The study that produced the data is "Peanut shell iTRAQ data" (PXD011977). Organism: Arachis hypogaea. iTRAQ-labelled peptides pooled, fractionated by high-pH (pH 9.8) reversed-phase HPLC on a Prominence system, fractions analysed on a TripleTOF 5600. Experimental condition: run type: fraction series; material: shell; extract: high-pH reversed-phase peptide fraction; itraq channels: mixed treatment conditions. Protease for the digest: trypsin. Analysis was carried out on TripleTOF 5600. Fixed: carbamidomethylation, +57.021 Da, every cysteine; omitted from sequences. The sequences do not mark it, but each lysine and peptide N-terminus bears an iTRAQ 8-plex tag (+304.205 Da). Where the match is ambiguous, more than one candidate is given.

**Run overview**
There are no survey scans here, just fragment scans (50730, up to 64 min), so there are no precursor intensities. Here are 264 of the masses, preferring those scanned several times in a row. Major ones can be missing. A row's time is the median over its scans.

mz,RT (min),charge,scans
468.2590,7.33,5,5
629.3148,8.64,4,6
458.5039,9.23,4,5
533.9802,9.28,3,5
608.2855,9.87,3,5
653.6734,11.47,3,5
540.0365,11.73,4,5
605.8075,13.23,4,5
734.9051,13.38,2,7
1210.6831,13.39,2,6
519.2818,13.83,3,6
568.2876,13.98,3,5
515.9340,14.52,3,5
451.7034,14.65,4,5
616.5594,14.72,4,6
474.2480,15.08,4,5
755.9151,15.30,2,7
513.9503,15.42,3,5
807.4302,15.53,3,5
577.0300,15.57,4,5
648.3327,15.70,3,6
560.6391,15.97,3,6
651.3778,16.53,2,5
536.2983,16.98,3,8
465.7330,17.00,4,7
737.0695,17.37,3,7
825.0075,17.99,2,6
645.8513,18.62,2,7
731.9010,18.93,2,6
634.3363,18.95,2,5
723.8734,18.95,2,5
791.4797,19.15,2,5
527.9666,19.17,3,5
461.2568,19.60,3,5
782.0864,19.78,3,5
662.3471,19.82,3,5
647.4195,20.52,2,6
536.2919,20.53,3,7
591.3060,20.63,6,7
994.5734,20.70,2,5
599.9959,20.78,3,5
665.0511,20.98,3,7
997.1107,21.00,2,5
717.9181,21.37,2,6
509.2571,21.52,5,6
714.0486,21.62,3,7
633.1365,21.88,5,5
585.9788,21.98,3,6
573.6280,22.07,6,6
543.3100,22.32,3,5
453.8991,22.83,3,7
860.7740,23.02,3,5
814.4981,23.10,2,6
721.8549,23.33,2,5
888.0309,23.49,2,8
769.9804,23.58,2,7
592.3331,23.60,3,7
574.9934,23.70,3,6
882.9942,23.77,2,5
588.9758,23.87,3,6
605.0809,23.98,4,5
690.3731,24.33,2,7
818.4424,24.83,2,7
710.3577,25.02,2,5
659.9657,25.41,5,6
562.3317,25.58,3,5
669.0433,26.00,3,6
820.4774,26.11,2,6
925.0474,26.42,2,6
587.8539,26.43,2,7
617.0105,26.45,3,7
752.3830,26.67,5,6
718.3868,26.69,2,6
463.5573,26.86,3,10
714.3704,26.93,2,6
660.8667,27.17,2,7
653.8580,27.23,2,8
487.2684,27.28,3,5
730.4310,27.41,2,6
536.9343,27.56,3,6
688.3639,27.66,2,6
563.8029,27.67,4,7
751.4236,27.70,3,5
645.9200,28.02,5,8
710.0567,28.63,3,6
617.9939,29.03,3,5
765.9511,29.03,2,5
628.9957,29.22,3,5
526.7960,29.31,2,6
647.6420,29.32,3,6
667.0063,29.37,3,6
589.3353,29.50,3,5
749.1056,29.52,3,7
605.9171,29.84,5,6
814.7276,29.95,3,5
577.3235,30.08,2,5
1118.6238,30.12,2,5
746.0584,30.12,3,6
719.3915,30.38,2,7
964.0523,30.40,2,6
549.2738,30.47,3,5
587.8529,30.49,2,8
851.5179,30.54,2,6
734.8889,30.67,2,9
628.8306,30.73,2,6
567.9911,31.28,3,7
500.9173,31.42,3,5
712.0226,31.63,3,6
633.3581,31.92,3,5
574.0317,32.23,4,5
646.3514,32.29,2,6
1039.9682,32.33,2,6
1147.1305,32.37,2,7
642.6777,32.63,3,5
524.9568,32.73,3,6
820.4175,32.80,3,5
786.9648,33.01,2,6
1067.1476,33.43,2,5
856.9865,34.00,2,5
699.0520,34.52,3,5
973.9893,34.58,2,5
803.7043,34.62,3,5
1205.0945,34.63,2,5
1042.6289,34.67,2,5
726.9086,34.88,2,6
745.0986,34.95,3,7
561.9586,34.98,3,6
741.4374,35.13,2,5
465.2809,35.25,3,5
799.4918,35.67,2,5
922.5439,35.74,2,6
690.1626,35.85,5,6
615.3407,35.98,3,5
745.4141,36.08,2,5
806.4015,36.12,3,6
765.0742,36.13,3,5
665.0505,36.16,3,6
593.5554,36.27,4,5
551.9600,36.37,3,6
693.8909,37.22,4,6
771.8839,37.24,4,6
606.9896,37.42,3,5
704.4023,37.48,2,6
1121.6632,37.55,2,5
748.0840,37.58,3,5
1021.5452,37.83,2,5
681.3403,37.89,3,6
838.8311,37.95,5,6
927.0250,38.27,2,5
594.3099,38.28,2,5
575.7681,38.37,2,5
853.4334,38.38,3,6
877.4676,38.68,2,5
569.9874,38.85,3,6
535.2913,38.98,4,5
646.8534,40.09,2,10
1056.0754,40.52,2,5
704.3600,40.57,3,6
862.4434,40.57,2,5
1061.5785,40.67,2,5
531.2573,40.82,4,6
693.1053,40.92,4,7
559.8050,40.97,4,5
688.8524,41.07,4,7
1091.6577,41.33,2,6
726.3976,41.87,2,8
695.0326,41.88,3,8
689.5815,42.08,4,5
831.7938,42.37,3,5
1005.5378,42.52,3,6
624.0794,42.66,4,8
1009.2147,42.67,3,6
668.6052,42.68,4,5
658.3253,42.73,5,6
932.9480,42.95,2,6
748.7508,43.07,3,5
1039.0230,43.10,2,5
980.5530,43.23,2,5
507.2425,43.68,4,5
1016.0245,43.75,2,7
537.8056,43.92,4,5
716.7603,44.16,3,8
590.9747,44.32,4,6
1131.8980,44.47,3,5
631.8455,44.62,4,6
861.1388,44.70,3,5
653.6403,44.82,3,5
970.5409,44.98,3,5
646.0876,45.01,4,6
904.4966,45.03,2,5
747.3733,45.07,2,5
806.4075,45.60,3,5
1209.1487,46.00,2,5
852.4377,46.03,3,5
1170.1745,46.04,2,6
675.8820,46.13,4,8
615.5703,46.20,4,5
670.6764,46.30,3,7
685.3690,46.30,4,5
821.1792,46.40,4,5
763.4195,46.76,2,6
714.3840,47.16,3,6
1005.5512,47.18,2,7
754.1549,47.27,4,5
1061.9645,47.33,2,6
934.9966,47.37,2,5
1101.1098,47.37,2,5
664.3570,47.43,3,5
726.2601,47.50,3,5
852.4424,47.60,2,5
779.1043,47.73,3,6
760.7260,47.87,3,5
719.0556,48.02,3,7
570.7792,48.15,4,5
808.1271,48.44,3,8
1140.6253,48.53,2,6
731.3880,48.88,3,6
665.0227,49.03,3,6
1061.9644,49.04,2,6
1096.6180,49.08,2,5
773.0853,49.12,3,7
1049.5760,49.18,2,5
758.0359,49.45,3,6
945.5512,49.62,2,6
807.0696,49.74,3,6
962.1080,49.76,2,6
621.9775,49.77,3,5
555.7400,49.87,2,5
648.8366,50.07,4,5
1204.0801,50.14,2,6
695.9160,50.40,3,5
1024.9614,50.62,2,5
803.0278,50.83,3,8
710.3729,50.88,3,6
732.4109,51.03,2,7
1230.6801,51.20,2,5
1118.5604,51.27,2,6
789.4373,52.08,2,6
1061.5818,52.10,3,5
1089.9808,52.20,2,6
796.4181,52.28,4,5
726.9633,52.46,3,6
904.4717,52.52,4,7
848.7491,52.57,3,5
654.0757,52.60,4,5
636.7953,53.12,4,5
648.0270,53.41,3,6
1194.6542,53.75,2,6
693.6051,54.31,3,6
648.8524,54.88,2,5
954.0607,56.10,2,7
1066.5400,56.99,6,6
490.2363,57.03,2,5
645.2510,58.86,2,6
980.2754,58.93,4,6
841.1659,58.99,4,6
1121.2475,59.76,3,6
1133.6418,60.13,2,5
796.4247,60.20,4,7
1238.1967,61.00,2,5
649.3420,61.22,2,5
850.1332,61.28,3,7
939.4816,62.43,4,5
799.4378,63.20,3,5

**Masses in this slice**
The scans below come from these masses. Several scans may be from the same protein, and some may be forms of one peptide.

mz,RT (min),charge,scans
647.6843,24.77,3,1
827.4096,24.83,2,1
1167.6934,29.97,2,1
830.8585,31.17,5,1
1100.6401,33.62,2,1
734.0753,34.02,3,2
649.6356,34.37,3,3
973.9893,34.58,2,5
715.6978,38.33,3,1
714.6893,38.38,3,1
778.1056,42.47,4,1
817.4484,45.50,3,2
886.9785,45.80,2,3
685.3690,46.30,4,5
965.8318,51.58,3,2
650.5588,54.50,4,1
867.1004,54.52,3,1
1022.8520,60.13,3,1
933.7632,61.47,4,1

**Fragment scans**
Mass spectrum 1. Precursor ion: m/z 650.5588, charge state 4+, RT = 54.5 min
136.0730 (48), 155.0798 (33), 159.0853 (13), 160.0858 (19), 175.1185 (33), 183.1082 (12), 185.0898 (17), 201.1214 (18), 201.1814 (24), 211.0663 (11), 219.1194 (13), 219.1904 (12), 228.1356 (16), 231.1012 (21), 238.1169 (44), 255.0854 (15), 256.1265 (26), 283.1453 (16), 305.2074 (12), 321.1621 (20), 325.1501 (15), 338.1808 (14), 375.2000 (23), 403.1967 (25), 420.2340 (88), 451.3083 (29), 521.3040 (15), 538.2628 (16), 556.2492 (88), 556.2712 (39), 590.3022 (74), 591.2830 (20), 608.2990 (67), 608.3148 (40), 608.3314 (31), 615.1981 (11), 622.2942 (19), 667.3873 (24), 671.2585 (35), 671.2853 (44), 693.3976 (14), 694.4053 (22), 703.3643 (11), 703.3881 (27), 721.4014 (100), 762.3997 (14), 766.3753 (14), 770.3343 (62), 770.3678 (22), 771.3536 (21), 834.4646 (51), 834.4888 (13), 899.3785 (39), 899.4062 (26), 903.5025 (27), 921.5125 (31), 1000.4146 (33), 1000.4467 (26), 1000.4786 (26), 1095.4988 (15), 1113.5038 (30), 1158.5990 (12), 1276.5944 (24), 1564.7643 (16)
Annotated peaks: 175.1185 = y_1 | 338.1808 = y_2 | 556.2492 = y_4 | 671.2853 = y_5 | 899.4062 = y_7 | 1000.4467 = y_8 | 1113.5038 = y_9 | 1276.5944 = y_10 | 420.2340 = b_1 | 608.3148 = b_3 | 721.4014 = b_4 | 834.4888 = b_5 | 921.5125 = b_6 | 321.1621 = y_2-NH3 | 1095.4988 = y_9-H2O | 590.3022 = b_3-H2O | 703.3881 = b_4-H2O | 903.5025 = b_6-H2O | 155.0798 = internal PG | 185.0898 = internal SP | 201.1214 = internal SL | 238.1169 = internal PGT-H2O | 256.1265 = internal PGT | 403.1967 = internal PGTF | 136.0730 = immonium Y
Proposed peptides:
  DTSLLSPGTFYLTEVDSMYR: 0.99
From: Hydroxymethylglutaryl-CoA synthase (Ahy_B05g079165, A0A444Z990)

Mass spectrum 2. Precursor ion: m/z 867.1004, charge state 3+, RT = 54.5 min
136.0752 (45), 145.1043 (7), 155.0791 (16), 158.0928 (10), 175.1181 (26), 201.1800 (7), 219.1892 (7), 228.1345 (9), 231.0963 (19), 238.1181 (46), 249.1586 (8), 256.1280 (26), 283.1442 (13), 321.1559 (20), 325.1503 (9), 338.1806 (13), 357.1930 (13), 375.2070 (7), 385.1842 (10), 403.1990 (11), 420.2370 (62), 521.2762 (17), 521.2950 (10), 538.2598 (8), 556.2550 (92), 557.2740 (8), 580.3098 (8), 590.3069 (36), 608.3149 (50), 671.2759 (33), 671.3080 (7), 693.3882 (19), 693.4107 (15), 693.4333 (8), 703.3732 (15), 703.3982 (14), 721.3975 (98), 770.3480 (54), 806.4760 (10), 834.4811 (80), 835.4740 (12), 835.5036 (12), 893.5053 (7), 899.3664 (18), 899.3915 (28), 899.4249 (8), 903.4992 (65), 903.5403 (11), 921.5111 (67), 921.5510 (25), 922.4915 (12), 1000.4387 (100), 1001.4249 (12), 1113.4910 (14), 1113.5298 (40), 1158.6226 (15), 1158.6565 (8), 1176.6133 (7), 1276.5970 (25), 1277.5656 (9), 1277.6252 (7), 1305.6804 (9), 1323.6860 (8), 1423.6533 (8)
The same neutral mass as scan 1, in a different charge state and at about the same time. The peaks in common include scan 1's b_6, y_1, y_2, y_4, y_5, y_7, y_8 and y_10.
Annotated peaks: 175.1181 = y_1 | 338.1806 = y_2 | 556.2550 = y_4 | 671.2759 = y_5 | 770.3480 = y_6 | 899.3915 = y_7 | 1000.4387 = y_8 | 1113.5298 = y_9 | 557.2740 = y_9^2+ | 1276.5970 = y_10 | 1423.6533 = y_11 | 420.2370 = b_1 | 521.2950 = b_2 | 608.3149 = b_3 | 721.3975 = b_4 | 834.4811 = b_5 | 921.5111 = b_6 | 1323.6860 = b_10 | 158.0928 = y_1-NH3 | 321.1559 = y_2-NH3 | 590.3069 = b_3-H2O | 703.3982 = b_4-H2O | 903.4992 = b_6-H2O | 1158.6226 = b_9-H2O | 1305.6804 = b_10-H2O | 693.4107 = a_4 | 155.0791 = internal PG | 231.0963 = internal TE | 238.1181 = internal PGT-H2O | 256.1280 = internal PGT | 403.1990 = internal PGTF | 136.0752 = immonium Y
Proposed peptides:
  DTSLLSPGTFYLTEVDSMYR: 0.99
From: Hydroxymethylglutaryl-CoA synthase (Ahy_B05g079165, A0A444Z990)

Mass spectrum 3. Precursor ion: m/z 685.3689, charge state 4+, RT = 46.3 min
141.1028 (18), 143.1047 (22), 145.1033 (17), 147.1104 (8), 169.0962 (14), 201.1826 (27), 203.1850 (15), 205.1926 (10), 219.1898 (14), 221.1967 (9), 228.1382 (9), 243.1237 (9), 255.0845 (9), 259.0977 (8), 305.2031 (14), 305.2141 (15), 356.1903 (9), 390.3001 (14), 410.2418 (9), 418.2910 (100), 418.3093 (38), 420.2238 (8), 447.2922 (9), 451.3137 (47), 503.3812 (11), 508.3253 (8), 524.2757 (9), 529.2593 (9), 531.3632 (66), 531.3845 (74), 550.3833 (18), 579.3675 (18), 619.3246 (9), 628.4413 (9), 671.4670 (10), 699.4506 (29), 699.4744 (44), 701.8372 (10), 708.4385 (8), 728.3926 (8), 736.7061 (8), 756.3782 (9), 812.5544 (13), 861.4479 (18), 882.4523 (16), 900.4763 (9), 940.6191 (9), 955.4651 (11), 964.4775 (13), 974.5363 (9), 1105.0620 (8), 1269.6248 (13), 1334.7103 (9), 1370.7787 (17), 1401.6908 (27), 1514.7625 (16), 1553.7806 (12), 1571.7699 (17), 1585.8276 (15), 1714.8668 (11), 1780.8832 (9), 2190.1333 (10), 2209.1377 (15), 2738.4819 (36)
Annotated peaks: 451.3137 = y_1 | 508.3253 = y_2 | 579.3675 = y_3 | 619.3246 = b_3 | 756.3782 = b_4 | 1401.6908 = b_10 | 1514.7625 = b_11 | 1585.8276 = b_12 | 1714.8668 = b_13 | 1269.6248 = b_9-H2O | 964.4775 = b_15-NH3^2+ | 728.3926 = a_4
Proposed peptides:
  DAQHPFSLSNIAEVMDVAGK selected as M+1: 0.80
From: Hydroxymethylglutaryl-CoA synthase (Ahy_B05g079165, A0A444Z990), if the peptide is right

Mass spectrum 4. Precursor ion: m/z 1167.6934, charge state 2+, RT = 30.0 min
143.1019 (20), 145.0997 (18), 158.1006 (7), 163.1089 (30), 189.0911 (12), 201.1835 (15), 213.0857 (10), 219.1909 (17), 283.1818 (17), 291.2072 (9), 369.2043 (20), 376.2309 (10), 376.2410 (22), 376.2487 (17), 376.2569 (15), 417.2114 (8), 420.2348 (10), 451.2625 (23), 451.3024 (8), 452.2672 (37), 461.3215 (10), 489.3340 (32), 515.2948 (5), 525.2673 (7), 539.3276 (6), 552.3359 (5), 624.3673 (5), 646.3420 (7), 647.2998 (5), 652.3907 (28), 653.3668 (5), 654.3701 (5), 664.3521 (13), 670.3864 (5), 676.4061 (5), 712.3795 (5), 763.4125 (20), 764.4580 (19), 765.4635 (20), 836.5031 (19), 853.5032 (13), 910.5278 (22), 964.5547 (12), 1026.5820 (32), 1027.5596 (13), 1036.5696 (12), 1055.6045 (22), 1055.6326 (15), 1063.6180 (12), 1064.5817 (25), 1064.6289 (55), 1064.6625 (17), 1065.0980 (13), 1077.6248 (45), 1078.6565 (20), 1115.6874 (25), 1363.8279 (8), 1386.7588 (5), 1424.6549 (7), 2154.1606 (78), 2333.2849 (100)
Annotated peaks: no assignments
Proposed peptides: no reliable match

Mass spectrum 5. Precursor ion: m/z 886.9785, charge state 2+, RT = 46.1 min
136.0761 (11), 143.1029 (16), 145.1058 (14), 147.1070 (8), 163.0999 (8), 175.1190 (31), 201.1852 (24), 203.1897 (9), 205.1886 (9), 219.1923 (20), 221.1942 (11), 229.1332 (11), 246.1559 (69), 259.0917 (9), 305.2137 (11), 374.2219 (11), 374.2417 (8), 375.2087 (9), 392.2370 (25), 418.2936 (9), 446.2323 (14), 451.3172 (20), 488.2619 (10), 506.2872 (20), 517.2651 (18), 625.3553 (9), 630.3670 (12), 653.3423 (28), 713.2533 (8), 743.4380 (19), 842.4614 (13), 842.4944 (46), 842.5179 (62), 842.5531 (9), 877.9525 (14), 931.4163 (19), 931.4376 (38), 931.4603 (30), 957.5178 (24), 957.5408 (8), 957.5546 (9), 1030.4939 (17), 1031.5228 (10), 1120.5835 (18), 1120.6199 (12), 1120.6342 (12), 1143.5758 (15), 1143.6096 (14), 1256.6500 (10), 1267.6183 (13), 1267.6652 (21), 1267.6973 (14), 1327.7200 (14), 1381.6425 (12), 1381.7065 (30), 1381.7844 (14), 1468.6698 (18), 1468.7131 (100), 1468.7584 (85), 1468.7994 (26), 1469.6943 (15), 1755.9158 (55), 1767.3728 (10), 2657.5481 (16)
Annotated peaks: 175.1190 = y_1 | 246.1559 = y_2 | 446.2323 = y_4 | 517.2651 = y_5 | 630.3670 = y_6 | 743.4380 = y_7 | 842.5179 = y_8 | 957.5408 = y_9 | 1120.5835 = y_10 | 1267.6652 = y_11 | 1381.7065 = y_12 | 392.2370 = b_1 | 506.2872 = b_2 | 931.4376 = b_5 | 1143.6096 = b_7 | 1327.7200 = b_9 | 229.1332 = y_2-NH3 | 625.3553 = a_3 | 136.0761 = immonium Y | 305.2137 = cleaved tag
Proposed peptides:
  SNFYDVLLAAEAR: 0.99
From: a variant or close relative of Ribonuclease (Ahy_A08g041069, A0A445C1J4)

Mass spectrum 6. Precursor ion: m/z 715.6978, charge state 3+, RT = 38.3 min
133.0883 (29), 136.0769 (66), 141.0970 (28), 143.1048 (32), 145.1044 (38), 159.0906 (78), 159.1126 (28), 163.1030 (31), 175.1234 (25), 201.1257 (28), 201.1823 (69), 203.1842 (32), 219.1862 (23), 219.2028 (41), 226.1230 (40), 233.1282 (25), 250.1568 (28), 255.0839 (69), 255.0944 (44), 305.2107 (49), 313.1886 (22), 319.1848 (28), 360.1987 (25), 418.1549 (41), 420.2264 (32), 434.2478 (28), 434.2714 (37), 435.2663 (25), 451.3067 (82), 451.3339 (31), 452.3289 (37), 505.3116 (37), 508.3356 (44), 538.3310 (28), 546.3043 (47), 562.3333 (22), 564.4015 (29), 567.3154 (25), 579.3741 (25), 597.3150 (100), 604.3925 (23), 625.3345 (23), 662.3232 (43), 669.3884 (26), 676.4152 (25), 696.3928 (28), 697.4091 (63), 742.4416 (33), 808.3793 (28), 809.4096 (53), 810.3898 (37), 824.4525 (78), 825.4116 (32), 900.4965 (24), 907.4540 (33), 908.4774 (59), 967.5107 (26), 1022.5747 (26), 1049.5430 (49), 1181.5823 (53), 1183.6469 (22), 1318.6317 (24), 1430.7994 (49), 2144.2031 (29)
Annotated peaks: 360.1987 = y_3 | 546.3043 = y_5 | 808.3793 = y_7 | 907.4540 = y_8 | 1318.6317 = y_11 | 434.2478 = b_1 | 597.3150 = b_2 | 696.3928 = b_3 | 824.4525 = b_4 | 1049.5430 = b_6 | 136.0769 = immonium Y | 159.0906 = immonium W | 305.2107 = cleaved tag
Proposed peptides:
  EYVQPQWVFDSVNAR selected as M+3: 0.99
From: BRCT domain-containing protein (Ahy_B10g105951, A0A444X9A2)

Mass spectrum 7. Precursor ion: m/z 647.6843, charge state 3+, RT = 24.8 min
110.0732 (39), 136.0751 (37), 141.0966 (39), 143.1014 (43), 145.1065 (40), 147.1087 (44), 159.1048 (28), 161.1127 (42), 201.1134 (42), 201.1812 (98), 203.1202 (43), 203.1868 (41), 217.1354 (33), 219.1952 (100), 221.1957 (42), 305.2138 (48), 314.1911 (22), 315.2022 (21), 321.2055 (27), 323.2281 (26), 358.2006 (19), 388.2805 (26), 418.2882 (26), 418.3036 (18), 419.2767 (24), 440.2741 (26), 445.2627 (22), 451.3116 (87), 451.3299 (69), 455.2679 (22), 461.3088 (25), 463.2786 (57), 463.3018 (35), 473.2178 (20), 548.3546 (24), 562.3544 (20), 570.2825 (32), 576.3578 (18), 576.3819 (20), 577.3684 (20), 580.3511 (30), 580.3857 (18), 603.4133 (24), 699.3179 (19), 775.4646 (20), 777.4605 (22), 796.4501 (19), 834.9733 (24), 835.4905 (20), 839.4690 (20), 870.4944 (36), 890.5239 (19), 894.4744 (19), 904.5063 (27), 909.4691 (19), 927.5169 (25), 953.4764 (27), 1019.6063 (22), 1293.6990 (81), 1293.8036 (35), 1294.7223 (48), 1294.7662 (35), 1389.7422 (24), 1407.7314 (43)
Annotated peaks: no assignments
Proposed peptides: none found

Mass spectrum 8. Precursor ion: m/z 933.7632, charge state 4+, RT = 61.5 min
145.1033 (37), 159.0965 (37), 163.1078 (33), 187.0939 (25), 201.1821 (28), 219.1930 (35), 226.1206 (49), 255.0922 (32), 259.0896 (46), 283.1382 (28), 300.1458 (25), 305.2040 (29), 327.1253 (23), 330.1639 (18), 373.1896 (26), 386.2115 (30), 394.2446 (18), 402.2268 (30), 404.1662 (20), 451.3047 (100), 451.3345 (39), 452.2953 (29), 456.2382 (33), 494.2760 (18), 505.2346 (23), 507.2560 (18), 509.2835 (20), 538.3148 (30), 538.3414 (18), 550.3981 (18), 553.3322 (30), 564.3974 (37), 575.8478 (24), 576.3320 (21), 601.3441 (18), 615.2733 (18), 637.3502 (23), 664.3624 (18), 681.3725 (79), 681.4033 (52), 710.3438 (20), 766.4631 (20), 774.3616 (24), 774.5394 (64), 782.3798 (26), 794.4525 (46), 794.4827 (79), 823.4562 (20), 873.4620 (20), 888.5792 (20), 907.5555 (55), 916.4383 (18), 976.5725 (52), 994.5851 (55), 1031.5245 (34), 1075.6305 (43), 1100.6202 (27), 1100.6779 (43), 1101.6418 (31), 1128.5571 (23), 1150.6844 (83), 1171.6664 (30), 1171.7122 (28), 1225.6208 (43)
Annotated peaks: 564.3974 = y_2 | 774.5394 = y_4 | 888.5792 = y_5 | 1100.6779 = y_7 | 1171.7122 = y_8 | 553.3322 = b_2 | 794.4827 = b_4 | 907.5555 = b_5 | 994.5851 = b_6 | 1150.6844 = b_8 | 664.3624 = b_3-NH3 | 976.5725 = b_6-H2O | 1075.6305 = b_7-H2O | 373.1896 = internal PQF
Proposed peptides:
  FTQILSVGIGGSALGPQFVAEALAPDNPLLK: 0.90
From: Glucose-6-phosphate isomerase (Ahy_A08g038524, A0A445BTQ1)

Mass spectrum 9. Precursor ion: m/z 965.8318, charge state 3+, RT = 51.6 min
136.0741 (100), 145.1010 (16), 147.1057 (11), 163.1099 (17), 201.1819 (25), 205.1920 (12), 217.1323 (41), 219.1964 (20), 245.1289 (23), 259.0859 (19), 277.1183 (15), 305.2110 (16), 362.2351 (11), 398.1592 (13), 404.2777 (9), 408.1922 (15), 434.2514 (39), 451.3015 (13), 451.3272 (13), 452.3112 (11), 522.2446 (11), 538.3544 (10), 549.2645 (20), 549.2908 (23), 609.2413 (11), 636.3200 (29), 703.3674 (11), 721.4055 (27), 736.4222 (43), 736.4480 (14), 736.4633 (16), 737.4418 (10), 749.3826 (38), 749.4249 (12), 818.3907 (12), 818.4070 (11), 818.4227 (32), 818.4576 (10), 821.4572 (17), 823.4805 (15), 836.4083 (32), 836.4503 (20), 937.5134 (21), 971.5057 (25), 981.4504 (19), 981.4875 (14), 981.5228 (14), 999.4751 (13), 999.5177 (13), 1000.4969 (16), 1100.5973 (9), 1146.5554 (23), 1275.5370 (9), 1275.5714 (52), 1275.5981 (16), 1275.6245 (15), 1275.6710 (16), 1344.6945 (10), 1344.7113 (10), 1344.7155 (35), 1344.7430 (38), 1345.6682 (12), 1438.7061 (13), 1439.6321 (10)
Annotated peaks: 538.3544 = y_2 | 736.4480 = y_4 | 823.4805 = y_5 | 937.5134 = y_6 | 1100.5973 = y_7 | 1344.7113 = y_9 | 434.2514 = b_1 | 549.2908 = b_2 | 636.3200 = b_3 | 999.4751 = b_6 | 1146.5554 = b_7 | 1275.5981 = b_8 | 818.4227 = b_5-H2O | 981.4875 = b_6-H2O | 408.1922 = internal PFY | 136.0741 = immonium Y | 305.2110 = cleaved tag
Proposed peptides:
  EDSISYFEYLPFYNSPTSK: 0.99
From: EF-hand domain-containing protein (Ahy_B08g093496, A0A444Y688)

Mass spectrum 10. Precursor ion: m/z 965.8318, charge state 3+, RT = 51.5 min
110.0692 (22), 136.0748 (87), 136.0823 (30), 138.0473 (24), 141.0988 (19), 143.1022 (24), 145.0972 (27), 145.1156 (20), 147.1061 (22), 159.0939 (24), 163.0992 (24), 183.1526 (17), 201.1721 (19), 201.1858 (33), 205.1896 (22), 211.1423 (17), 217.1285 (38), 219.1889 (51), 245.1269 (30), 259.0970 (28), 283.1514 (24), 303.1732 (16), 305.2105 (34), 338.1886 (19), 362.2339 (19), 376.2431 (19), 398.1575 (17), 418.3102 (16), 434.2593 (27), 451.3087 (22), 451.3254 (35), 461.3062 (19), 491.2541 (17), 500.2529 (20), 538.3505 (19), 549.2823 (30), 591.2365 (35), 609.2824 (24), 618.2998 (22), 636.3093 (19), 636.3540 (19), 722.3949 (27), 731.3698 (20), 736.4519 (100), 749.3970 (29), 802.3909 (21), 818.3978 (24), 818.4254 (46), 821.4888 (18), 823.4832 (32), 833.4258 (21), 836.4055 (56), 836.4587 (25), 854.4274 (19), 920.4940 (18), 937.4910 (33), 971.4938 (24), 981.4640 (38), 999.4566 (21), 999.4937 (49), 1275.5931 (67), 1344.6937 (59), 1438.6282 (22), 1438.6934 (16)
The same precursor as scan 9 and at about the same time. Shared peaks include scan 9's b_2, b_3, b_6, b_8, y_2, y_4, y_5 and y_9.
Annotated peaks: 451.3254 = y_1 | 538.3505 = y_2 | 736.4519 = y_4 | 823.4832 = y_5 | 1344.6937 = y_9 | 434.2593 = b_1 | 549.2823 = b_2 | 636.3093 = b_3 | 749.3970 = b_4 | 999.4937 = b_6 | 1275.5931 = b_8 | 1438.6934 = b_9 | 920.4940 = y_6-NH3 | 618.2998 = b_3-H2O | 818.4254 = b_5-H2O | 981.4640 = b_6-H2O | 971.4938 = a_6 | 136.0748 = immonium Y | 305.2105 = cleaved tag
Proposed peptides:
  EDSISYFEYLPFYNSPTSK: 0.99
From: EF-hand domain-containing protein (Ahy_B08g093496, A0A444Y688)

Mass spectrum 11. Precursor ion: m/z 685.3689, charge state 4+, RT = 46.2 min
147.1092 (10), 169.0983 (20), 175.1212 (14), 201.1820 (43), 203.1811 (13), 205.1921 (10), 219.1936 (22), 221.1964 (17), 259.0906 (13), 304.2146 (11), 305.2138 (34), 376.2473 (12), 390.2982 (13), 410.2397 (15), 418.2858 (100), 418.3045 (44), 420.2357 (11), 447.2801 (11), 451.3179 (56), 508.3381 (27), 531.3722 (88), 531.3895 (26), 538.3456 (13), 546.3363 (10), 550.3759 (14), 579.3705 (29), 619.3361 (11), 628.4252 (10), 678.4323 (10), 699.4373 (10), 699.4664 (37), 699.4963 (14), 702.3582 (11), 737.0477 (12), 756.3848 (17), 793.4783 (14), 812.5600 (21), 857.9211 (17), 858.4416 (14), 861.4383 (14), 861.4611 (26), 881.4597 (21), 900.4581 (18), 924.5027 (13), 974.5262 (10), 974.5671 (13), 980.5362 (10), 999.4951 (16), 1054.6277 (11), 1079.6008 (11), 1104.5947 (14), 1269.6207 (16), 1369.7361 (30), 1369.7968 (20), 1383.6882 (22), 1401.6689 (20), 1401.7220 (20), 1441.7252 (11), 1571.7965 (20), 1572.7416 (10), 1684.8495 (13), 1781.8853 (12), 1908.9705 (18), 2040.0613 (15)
Annotated peaks: 451.3179 = y_1 | 508.3381 = y_2 | 579.3705 = y_3 | 678.4323 = y_4 | 793.4783 = y_5 | 924.5027 = y_6 | 420.2357 = b_1 | 619.3361 = b_3 | 756.3848 = b_4 | 1401.7220 = b_10 | 857.9211 = b_13^2+ | 1269.6207 = b_9-H2O | 1383.6882 = b_10-H2O
Proposed peptides:
  DAQHPFSLSNIAEVMDVAGK selected as M+1: 0.98
From: Hydroxymethylglutaryl-CoA synthase (Ahy_B05g079165, A0A444Z990)

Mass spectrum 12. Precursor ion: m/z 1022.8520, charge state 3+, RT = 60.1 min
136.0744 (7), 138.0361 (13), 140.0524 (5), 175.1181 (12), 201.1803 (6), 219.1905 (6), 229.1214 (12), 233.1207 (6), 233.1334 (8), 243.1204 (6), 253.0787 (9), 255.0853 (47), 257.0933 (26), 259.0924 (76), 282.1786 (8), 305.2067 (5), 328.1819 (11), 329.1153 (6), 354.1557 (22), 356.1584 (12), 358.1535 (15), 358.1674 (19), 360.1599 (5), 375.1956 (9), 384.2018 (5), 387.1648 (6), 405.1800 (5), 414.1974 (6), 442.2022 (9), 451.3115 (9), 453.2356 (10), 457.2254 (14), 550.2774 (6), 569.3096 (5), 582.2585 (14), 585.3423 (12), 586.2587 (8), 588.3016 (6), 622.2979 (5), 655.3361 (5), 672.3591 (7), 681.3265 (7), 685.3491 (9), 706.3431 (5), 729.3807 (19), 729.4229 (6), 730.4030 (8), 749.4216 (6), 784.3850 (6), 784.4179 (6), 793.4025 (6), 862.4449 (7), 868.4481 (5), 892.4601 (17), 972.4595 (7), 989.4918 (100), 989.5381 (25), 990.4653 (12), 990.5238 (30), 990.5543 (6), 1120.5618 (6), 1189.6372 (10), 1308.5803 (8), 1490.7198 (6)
Annotated peaks: 175.1181 = y_1 | 375.1956 = y_3 | 585.3423 = y_5 | 672.3591 = y_6 | 729.3807 = y_7 | 892.4601 = y_8 | 989.4918 = y_9 | 1189.6372 = y_11 | 1490.7198 = y_14 | 358.1674 = y_3-NH3 | 655.3361 = y_6-NH3 | 972.4595 = y_9-NH3 | 282.1786 = internal PLA | 136.0744 = immonium Y
Proposed peptides:
  VVEVVSGDCIIVADDSIPYGSPLAER selected as M+2: 0.85
From: Ribonuclease (Ahy_A08g041069, A0A445C1J4)

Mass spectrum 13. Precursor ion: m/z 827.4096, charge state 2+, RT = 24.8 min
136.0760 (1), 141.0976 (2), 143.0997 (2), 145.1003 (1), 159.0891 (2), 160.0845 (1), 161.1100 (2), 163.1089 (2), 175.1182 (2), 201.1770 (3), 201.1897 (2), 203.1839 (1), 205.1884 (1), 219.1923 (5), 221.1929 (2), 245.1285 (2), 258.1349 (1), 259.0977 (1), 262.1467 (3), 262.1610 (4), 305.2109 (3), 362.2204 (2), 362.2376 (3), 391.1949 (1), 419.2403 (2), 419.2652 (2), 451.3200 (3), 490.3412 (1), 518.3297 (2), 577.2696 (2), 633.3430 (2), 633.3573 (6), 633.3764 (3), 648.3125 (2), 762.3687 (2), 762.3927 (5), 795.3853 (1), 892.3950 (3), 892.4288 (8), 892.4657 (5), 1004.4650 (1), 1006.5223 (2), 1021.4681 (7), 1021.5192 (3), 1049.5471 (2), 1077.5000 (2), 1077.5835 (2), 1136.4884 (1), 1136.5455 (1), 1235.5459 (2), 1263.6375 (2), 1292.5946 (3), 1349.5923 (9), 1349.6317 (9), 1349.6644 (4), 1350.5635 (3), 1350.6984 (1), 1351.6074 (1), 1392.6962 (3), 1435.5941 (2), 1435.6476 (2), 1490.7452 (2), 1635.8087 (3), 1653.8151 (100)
Annotated peaks: 175.1182 = y_1 | 262.1467 = y_2 | 391.1949 = y_3 | 577.2696 = y_4 | 648.3125 = y_5 | 795.3853 = y_6 | 892.4288 = y_7 | 1021.4681 = y_8 | 1136.4884 = y_9 | 1235.5459 = y_10 | 1292.5946 = y_11 | 362.2376 = b_1 | 518.3297 = b_3 | 633.3573 = b_4 | 762.3927 = b_5 | 1006.5223 = b_7 | 1263.6375 = b_9 | 1392.6962 = b_10 | 245.1285 = y_2-NH3 | 1004.4650 = y_8-NH3 | 1653.8151 = parent | 159.0891 = immonium W | 305.2109 = cleaved tag
Proposed peptides:
  GGVDEPFAWESR: 0.99
From: Ribonuclease (Ahy_A08g041069, A0A445C1J4)

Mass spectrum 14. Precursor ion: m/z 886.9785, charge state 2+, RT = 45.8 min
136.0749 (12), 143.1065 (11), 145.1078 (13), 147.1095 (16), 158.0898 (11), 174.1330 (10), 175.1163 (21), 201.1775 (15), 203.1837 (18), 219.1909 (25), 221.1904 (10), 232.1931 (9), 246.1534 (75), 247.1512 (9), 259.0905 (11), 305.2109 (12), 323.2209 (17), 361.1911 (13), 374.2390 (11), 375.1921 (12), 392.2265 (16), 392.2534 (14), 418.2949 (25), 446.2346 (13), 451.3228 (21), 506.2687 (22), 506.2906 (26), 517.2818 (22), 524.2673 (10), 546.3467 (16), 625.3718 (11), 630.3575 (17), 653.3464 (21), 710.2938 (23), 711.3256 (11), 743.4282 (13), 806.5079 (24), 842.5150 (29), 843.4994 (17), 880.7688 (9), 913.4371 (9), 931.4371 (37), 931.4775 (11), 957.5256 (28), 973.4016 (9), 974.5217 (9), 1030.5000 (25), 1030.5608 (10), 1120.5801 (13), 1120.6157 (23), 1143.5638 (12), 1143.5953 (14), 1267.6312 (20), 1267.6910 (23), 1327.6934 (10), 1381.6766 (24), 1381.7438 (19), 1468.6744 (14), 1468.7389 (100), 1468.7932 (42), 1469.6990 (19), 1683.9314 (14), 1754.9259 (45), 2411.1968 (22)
Same precursor as scan 5 and at about the same time. Recurring here: that scan's y_2, y_4, y_6, y_7, y_8, y_9, y_11 and y_12.
Annotated peaks: 175.1163 = y_1 | 246.1534 = y_2 | 375.1921 = y_3 | 446.2346 = y_4 | 517.2818 = y_5 | 630.3575 = y_6 | 743.4282 = y_7 | 842.5150 = y_8 | 957.5256 = y_9 | 1120.6157 = y_10 | 1267.6910 = y_11 | 1381.6766 = y_12 | 506.2906 = b_2 | 653.3464 = b_3 | 931.4371 = b_5 | 1030.5000 = b_6 | 1143.5953 = b_7 | 1327.6934 = b_9 | 158.0898 = y_1-NH3 | 913.4371 = b_5-H2O | 1381.7438 = b_10-NH3 | 625.3718 = a_3 | 136.0749 = immonium Y | 305.2109 = cleaved tag
Proposed peptides:
  SNFYDVLLAAEAR: 0.99
From: a variant or close relative of Ribonuclease (Ahy_A08g041069, A0A445C1J4)

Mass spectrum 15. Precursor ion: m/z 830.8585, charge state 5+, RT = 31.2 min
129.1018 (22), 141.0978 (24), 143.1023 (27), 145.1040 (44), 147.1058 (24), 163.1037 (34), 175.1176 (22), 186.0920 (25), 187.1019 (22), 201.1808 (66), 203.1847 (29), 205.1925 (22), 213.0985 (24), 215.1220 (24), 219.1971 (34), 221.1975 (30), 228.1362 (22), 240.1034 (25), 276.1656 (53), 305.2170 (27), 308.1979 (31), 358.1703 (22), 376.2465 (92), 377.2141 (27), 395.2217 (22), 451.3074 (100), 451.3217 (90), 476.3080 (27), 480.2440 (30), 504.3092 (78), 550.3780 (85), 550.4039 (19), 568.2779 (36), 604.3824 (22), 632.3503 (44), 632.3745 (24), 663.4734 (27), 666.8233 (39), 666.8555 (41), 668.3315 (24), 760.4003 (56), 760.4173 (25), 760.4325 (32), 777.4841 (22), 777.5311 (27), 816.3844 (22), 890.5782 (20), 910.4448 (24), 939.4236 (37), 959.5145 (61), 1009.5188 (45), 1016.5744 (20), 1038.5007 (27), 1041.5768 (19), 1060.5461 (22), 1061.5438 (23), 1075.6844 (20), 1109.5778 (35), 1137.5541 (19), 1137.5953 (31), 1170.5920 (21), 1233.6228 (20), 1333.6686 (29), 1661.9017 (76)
Annotated peaks: 451.3217 = y_1 | 550.3780 = y_2 | 663.4734 = y_3 | 1075.6844 = y_7 | 376.2465 = b_1 | 504.3092 = b_2 | 632.3745 = b_3 | 760.4325 = b_4 | 959.5145 = b_6 | 1333.6686 = b_10 | 1170.5920 = b_19^2+ | 476.3080 = a_2 | 604.3824 = a_3 | 308.1979 = internal PPL
Proposed peptides:
  AQQQAQTSN(deam)ALVVQDQRPANGAPPLSVGQLNLVK: 0.35
  AQQQAQTSNALVVQDQRPAN(deam)GAPPLSVGQLNLVK: 0.35
  AQQQAQTSNALVVQDQRPANGAPPLSVGQLNLVK selected as M+1: 0.15
From: AP-2 complex subunit alpha (Ahy_A08g039418, A0A445BW90), if the peptide is right

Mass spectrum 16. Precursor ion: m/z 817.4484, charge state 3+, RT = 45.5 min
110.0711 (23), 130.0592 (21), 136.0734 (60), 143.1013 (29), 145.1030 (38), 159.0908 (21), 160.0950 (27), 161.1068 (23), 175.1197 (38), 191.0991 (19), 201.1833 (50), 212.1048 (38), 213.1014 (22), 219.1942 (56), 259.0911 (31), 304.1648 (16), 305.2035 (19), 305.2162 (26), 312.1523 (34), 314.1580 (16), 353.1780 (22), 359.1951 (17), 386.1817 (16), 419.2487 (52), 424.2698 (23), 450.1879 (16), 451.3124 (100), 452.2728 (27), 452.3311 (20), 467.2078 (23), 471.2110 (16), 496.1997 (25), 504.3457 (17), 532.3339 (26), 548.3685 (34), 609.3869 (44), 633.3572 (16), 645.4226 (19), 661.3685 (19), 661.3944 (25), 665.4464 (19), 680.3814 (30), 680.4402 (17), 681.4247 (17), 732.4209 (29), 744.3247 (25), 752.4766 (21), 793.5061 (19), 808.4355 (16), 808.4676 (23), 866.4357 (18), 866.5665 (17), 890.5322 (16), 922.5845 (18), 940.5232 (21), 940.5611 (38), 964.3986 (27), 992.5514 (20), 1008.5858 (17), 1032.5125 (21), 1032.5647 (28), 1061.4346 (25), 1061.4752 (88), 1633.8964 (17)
Annotated peaks: 451.3124 = y_1 | 609.3869 = y_3 | 793.5061 = y_5 | 452.2728 = b_1 | 680.3814 = b_3 | 808.4355 = b_4 | 1008.5858 = b_6 | 136.0734 = immonium Y
Proposed peptides:
  FLDQLSYTQQELAASK: 0.90
From: Mitotic spindle checkpoint protein MAD1 (Ahy_A01g000601, A0A445EKM5)

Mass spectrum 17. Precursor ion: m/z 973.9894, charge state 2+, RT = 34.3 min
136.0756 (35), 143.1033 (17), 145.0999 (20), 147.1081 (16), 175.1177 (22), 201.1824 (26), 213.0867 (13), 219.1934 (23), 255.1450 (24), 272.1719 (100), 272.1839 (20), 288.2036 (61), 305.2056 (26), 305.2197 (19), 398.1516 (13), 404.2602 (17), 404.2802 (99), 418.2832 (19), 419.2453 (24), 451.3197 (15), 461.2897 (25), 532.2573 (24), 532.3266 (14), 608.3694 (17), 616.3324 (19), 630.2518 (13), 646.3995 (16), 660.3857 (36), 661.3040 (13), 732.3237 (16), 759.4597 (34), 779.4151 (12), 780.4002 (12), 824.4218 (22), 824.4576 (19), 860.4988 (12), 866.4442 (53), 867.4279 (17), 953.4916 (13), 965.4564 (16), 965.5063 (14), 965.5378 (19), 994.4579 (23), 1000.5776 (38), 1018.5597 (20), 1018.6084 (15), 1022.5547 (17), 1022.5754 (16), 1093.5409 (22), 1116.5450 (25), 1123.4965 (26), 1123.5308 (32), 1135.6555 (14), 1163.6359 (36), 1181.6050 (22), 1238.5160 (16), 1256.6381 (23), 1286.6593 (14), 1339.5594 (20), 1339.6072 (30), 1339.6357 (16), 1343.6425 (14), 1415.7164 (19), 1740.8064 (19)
Annotated peaks: 175.1177 = y_1 | 272.1719 = y_2 | 532.2573 = y_4 | 661.3040 = y_5 | 732.3237 = y_6 | 994.4579 = y_8 | 1123.4965 = y_9 | 1238.5160 = y_10 | 1339.6072 = y_11 | 404.2802 = b_1 | 608.3694 = b_3 | 824.4576 = b_5 | 953.4916 = b_6 | 1116.5450 = b_7 | 1286.6593 = b_9 | 1415.7164 = b_10 | 255.1450 = y_2-NH3 | 965.4564 = parent-NH3^2+ | 136.0756 = immonium Y
Proposed peptides:
  VGFTDEYVAEMEPR: 0.99
From: Glucose-6-phosphate isomerase (Ahy_A08g038524, A0A445BTQ1)

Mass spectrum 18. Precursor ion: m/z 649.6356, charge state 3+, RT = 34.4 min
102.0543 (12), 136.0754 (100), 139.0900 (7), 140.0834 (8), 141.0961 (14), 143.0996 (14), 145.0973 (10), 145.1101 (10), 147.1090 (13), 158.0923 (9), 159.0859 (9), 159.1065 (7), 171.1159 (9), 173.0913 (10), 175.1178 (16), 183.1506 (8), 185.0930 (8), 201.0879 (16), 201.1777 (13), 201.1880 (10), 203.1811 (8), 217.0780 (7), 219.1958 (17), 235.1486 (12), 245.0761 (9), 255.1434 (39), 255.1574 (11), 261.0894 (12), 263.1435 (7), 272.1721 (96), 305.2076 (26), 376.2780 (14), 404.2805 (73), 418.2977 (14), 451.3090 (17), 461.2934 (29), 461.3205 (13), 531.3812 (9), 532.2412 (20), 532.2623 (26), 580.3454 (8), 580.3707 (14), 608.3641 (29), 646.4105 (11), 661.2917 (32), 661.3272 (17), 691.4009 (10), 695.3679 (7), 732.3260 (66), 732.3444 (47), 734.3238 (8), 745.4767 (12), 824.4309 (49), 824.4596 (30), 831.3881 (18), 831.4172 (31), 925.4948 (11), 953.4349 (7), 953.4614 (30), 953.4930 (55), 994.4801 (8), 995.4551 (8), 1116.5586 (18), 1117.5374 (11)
The same neutral mass as scan 17, in a different charge state and at about the same time. The peaks in common include that scan's b_6, b_7, y_1, y_2, y_4, y_5, y_6 and y_8.
Annotated peaks: 175.1178 = y_1 | 272.1721 = y_2 | 532.2623 = y_4 | 661.2917 = y_5 | 732.3260 = y_6 | 831.4172 = y_7 | 994.4801 = y_8 | 404.2805 = b_1 | 461.2934 = b_2 | 608.3641 = b_3 | 824.4596 = b_5 | 953.4930 = b_6 | 1116.5586 = b_7 | 158.0923 = y_1-NH3 | 255.1434 = y_2-NH3 | 691.4009 = b_4-H2O | 580.3707 = a_3 | 925.4948 = a_6 | 173.0913 = internal AE-CO | 201.0879 = internal AE | 245.0761 = internal DE | 261.0894 = internal EM | 102.0543 = immonium E | 136.0754 = immonium Y
Proposed peptides:
  VGFTDEYVAEMEPR: 0.99
From: Glucose-6-phosphate isomerase (Ahy_A08g038524, A0A445BTQ1)

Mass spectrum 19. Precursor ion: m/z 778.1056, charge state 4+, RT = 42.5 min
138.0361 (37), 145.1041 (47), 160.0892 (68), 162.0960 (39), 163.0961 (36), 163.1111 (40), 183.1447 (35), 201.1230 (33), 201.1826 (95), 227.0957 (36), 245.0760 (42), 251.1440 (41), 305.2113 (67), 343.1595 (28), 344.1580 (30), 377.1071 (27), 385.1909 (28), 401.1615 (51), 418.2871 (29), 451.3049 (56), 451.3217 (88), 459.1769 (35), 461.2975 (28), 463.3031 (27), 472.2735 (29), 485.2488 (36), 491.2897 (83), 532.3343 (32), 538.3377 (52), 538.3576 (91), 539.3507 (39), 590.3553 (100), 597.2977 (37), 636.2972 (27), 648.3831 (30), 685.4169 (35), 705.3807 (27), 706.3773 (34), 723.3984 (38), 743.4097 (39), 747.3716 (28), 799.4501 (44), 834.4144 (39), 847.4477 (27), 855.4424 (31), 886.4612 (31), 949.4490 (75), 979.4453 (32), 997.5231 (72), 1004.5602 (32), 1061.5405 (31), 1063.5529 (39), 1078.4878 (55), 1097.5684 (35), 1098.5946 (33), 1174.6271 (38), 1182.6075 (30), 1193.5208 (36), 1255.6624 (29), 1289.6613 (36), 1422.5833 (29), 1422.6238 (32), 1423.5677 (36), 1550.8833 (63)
Annotated peaks: 451.3217 = y_1 | 538.3576 = y_2 | 685.4169 = y_3 | 1061.5405 = y_7 | 1174.6271 = y_8 | 491.2897 = b_1 | 590.3553 = b_2 | 705.3807 = b_3 | 834.4144 = b_4 | 949.4490 = b_5 | 1078.4878 = b_6 | 1193.5208 = b_7 | 1422.5833 = b_10 | 997.5231 = y_7-CH4SO | 463.3031 = a_1 | 343.1595 = internal DGGL | 401.1615 = internal GDLD | 305.2113 = cleaved tag
Proposed peptides:
  WVDEDEDDGGLGDLDLGGM(ox)DFSK: 0.99
From: Co-chaperone protein p23 (Ahy_A02g005066, A0A445E5M1)

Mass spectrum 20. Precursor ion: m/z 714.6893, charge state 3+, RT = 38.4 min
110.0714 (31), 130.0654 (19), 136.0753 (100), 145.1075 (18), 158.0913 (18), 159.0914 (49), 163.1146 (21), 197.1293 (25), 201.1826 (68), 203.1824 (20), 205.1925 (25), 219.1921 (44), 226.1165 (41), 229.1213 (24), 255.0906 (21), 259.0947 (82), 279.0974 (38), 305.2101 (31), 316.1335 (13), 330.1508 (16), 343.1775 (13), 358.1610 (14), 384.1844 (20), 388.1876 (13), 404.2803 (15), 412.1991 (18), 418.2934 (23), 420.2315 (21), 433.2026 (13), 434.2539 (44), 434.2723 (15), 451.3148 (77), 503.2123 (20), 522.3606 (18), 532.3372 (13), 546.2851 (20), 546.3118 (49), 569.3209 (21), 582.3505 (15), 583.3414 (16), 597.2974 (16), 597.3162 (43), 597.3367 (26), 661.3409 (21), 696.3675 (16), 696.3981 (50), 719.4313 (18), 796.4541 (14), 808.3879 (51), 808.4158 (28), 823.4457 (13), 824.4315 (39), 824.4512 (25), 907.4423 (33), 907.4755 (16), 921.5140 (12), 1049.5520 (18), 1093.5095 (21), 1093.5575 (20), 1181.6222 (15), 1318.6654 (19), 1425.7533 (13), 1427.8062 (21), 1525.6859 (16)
Annotated peaks: 546.3118 = y_5 | 661.3409 = y_6 | 808.3879 = y_7 | 907.4755 = y_8 | 1093.5575 = y_9 | 1318.6654 = y_11 | 434.2539 = b_1 | 597.3162 = b_2 | 696.3981 = b_3 | 824.4512 = b_4 | 921.5140 = b_5 | 1049.5520 = b_6 | 158.0913 = y_1-NH3 | 343.1775 = y_3-NH3 | 569.3209 = a_2 | 796.4541 = a_4 | 412.1991 = internal PQW | 136.0753 = immonium Y | 159.0914 = immonium W
Proposed peptides:
  EYVQPQWVFDSVNAR: 0.99
From: BRCT domain-containing protein (Ahy_B10g105951, A0A444X9A2)

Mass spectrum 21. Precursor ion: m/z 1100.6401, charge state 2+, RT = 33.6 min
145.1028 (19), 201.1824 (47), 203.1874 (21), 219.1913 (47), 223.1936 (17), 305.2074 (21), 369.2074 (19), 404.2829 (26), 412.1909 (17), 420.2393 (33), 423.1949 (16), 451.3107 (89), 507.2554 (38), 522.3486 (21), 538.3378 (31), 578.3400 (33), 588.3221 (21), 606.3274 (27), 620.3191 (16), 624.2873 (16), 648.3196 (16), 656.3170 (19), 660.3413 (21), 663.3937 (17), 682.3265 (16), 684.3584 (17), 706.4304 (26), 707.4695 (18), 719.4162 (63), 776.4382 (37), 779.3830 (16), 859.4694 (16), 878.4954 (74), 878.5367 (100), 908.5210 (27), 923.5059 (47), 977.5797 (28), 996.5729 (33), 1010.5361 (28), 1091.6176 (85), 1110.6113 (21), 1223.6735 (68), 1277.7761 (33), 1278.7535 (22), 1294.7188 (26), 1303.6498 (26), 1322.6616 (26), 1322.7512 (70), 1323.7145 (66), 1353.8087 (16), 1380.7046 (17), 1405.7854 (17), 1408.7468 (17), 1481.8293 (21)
Annotated peaks: 451.3107 = y_1 | 522.3486 = y_2 | 878.5367 = y_6 | 977.5797 = y_7 | 1091.6176 = y_8 | 1481.8293 = y_12 | 420.2393 = b_1 | 606.3274 = b_3 | 719.4162 = b_4 | 776.4382 = b_5 | 923.5059 = b_6 | 1010.5361 = b_7 | 1223.6735 = b_9 | 1322.7512 = b_10 | 706.4304 = y_4-H2O | 588.3221 = b_3-H2O | 578.3400 = a_3 | 1294.7188 = a_10 | 305.2074 = cleaved tag
Proposed peptides:
  DSVLGFSVNVPGTTAK: 0.99
From: Band 7 domain-containing protein (Ahy_B01g056985, A0A445B002)

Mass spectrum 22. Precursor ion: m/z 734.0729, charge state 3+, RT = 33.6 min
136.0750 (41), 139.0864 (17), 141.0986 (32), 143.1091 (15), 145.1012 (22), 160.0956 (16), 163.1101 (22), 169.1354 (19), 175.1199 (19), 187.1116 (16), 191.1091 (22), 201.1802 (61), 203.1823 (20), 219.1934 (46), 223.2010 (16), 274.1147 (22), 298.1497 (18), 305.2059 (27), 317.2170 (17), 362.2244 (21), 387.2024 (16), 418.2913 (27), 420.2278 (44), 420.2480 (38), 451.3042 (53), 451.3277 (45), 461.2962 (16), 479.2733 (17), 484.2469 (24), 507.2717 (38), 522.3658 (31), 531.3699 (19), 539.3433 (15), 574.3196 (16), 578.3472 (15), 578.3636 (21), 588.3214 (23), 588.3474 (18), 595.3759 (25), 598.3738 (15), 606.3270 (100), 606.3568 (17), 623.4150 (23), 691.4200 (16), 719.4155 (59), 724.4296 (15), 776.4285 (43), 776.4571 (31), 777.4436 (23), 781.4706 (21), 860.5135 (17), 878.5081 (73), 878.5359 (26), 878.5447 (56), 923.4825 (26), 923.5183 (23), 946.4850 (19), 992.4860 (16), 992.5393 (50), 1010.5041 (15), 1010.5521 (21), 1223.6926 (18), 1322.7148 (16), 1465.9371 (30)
Same neutral mass as scan 21, in a different charge state and at about the same time. Recurring here: that scan's b_4, b_6, b_7 and y_6.
Annotated peaks: 623.4150 = y_3 | 781.4706 = y_5 | 878.5359 = y_6 | 507.2717 = b_2 | 719.4155 = b_4 | 776.4571 = b_5 | 923.5183 = b_6 | 1010.5521 = b_7 | 1322.7148 = b_10 | 860.5135 = y_6-H2O | 588.3214 = b_3-H2O | 992.5393 = b_7-H2O | 479.2733 = a_2 | 578.3472 = a_3
Proposed peptides:
  DSVLGFSVNVPGTTAK: 0.99
From: Band 7 domain-containing protein (Ahy_B01g056985, A0A445B002)

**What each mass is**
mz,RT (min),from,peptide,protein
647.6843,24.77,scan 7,unknown,-
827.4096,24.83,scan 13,GGVDEPFAWESR,Ribonuclease (A0A445C1J4)
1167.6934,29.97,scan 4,unknown,-
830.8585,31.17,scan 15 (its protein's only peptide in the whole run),AQQQAQTSN(deam)ALVVQDQRPANGAPPLSVGQLNLVK (only a guess),"AP-2 complex subunit alpha (A0A445BW90), if the peptide is right (rests on one peptide)"
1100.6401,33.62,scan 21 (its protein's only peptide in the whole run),DSVLGFSVNVPGTTAK,Band 7 domain-containing protein (A0A445B002) (rests on one peptide)
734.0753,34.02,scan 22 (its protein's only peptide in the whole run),DSVLGFSVNVPGTTAK,Band 7 domain-containing protein (A0A445B002) (rests on one peptide)
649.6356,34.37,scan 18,VGFTDEYVAEMEPR,Glucose-6-phosphate isomerase (A0A445BTQ1)
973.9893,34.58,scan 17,VGFTDEYVAEMEPR,Glucose-6-phosphate isomerase (A0A445BTQ1)
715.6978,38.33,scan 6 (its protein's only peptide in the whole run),EYVQPQWVFDSVNAR selected as M+3,BRCT domain-containing protein (A0A444X9A2) (rests on one peptide)
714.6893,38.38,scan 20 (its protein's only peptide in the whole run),EYVQPQWVFDSVNAR,BRCT domain-containing protein (A0A444X9A2) (rests on one peptide)
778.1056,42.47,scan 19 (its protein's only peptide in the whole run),WVDEDEDDGGLGDLDLGGM(ox)DFSK,Co-chaperone protein p23 (A0A445E5M1) (rests on one peptide)
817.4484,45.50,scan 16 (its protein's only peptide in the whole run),FLDQLSYTQQELAASK,Mitotic spindle checkpoint protein MAD1 (A0A445EKM5) (rests on one peptide)
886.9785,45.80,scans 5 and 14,SNFYDVLLAAEAR,a variant or close relative of Ribonuclease (A0A445C1J4)
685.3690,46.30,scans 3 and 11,DAQHPFSLSNIAEVMDVAGK selected as M+1,Hydroxymethylglutaryl-CoA synthase (A0A444Z990)
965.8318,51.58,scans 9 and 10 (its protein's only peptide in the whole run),EDSISYFEYLPFYNSPTSK,EF-hand domain-containing protein (A0A444Y688) (rests on one peptide)
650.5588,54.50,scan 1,DTSLLSPGTFYLTEVDSMYR,Hydroxymethylglutaryl-CoA synthase (A0A444Z990)
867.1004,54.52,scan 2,DTSLLSPGTFYLTEVDSMYR,Hydroxymethylglutaryl-CoA synthase (A0A444Z990)
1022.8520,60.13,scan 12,VVEVVSGDCIIVADDSIPYGSPLAER selected as M+2,Ribonuclease (A0A445C1J4)
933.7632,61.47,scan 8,FTQILSVGIGGSALGPQFVAEALAPDNPLLK,Glucose-6-phosphate isomerase (A0A445BTQ1)

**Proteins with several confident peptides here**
- Scans 1, 2 and 11: 2 peptides of Hydroxymethylglutaryl-CoA synthase (Ahy_B05g079165, A0A444Z990). These scans cover residues 372-391 and 424-443 of its 467 residues. Scan 3 may belong here too.
- Scans 5, 12, 13 and 14: 3 peptides of Ribonuclease (Ahy_A08g041069, A0A445C1J4) or of its close relatives.
- Scans 8, 17 and 18: 2 peptides of Glucose-6-phosphate isomerase (Ahy_A08g038524, A0A445BTQ1). These scans cover residues 645-658 and 732-762 of its 1161 residues.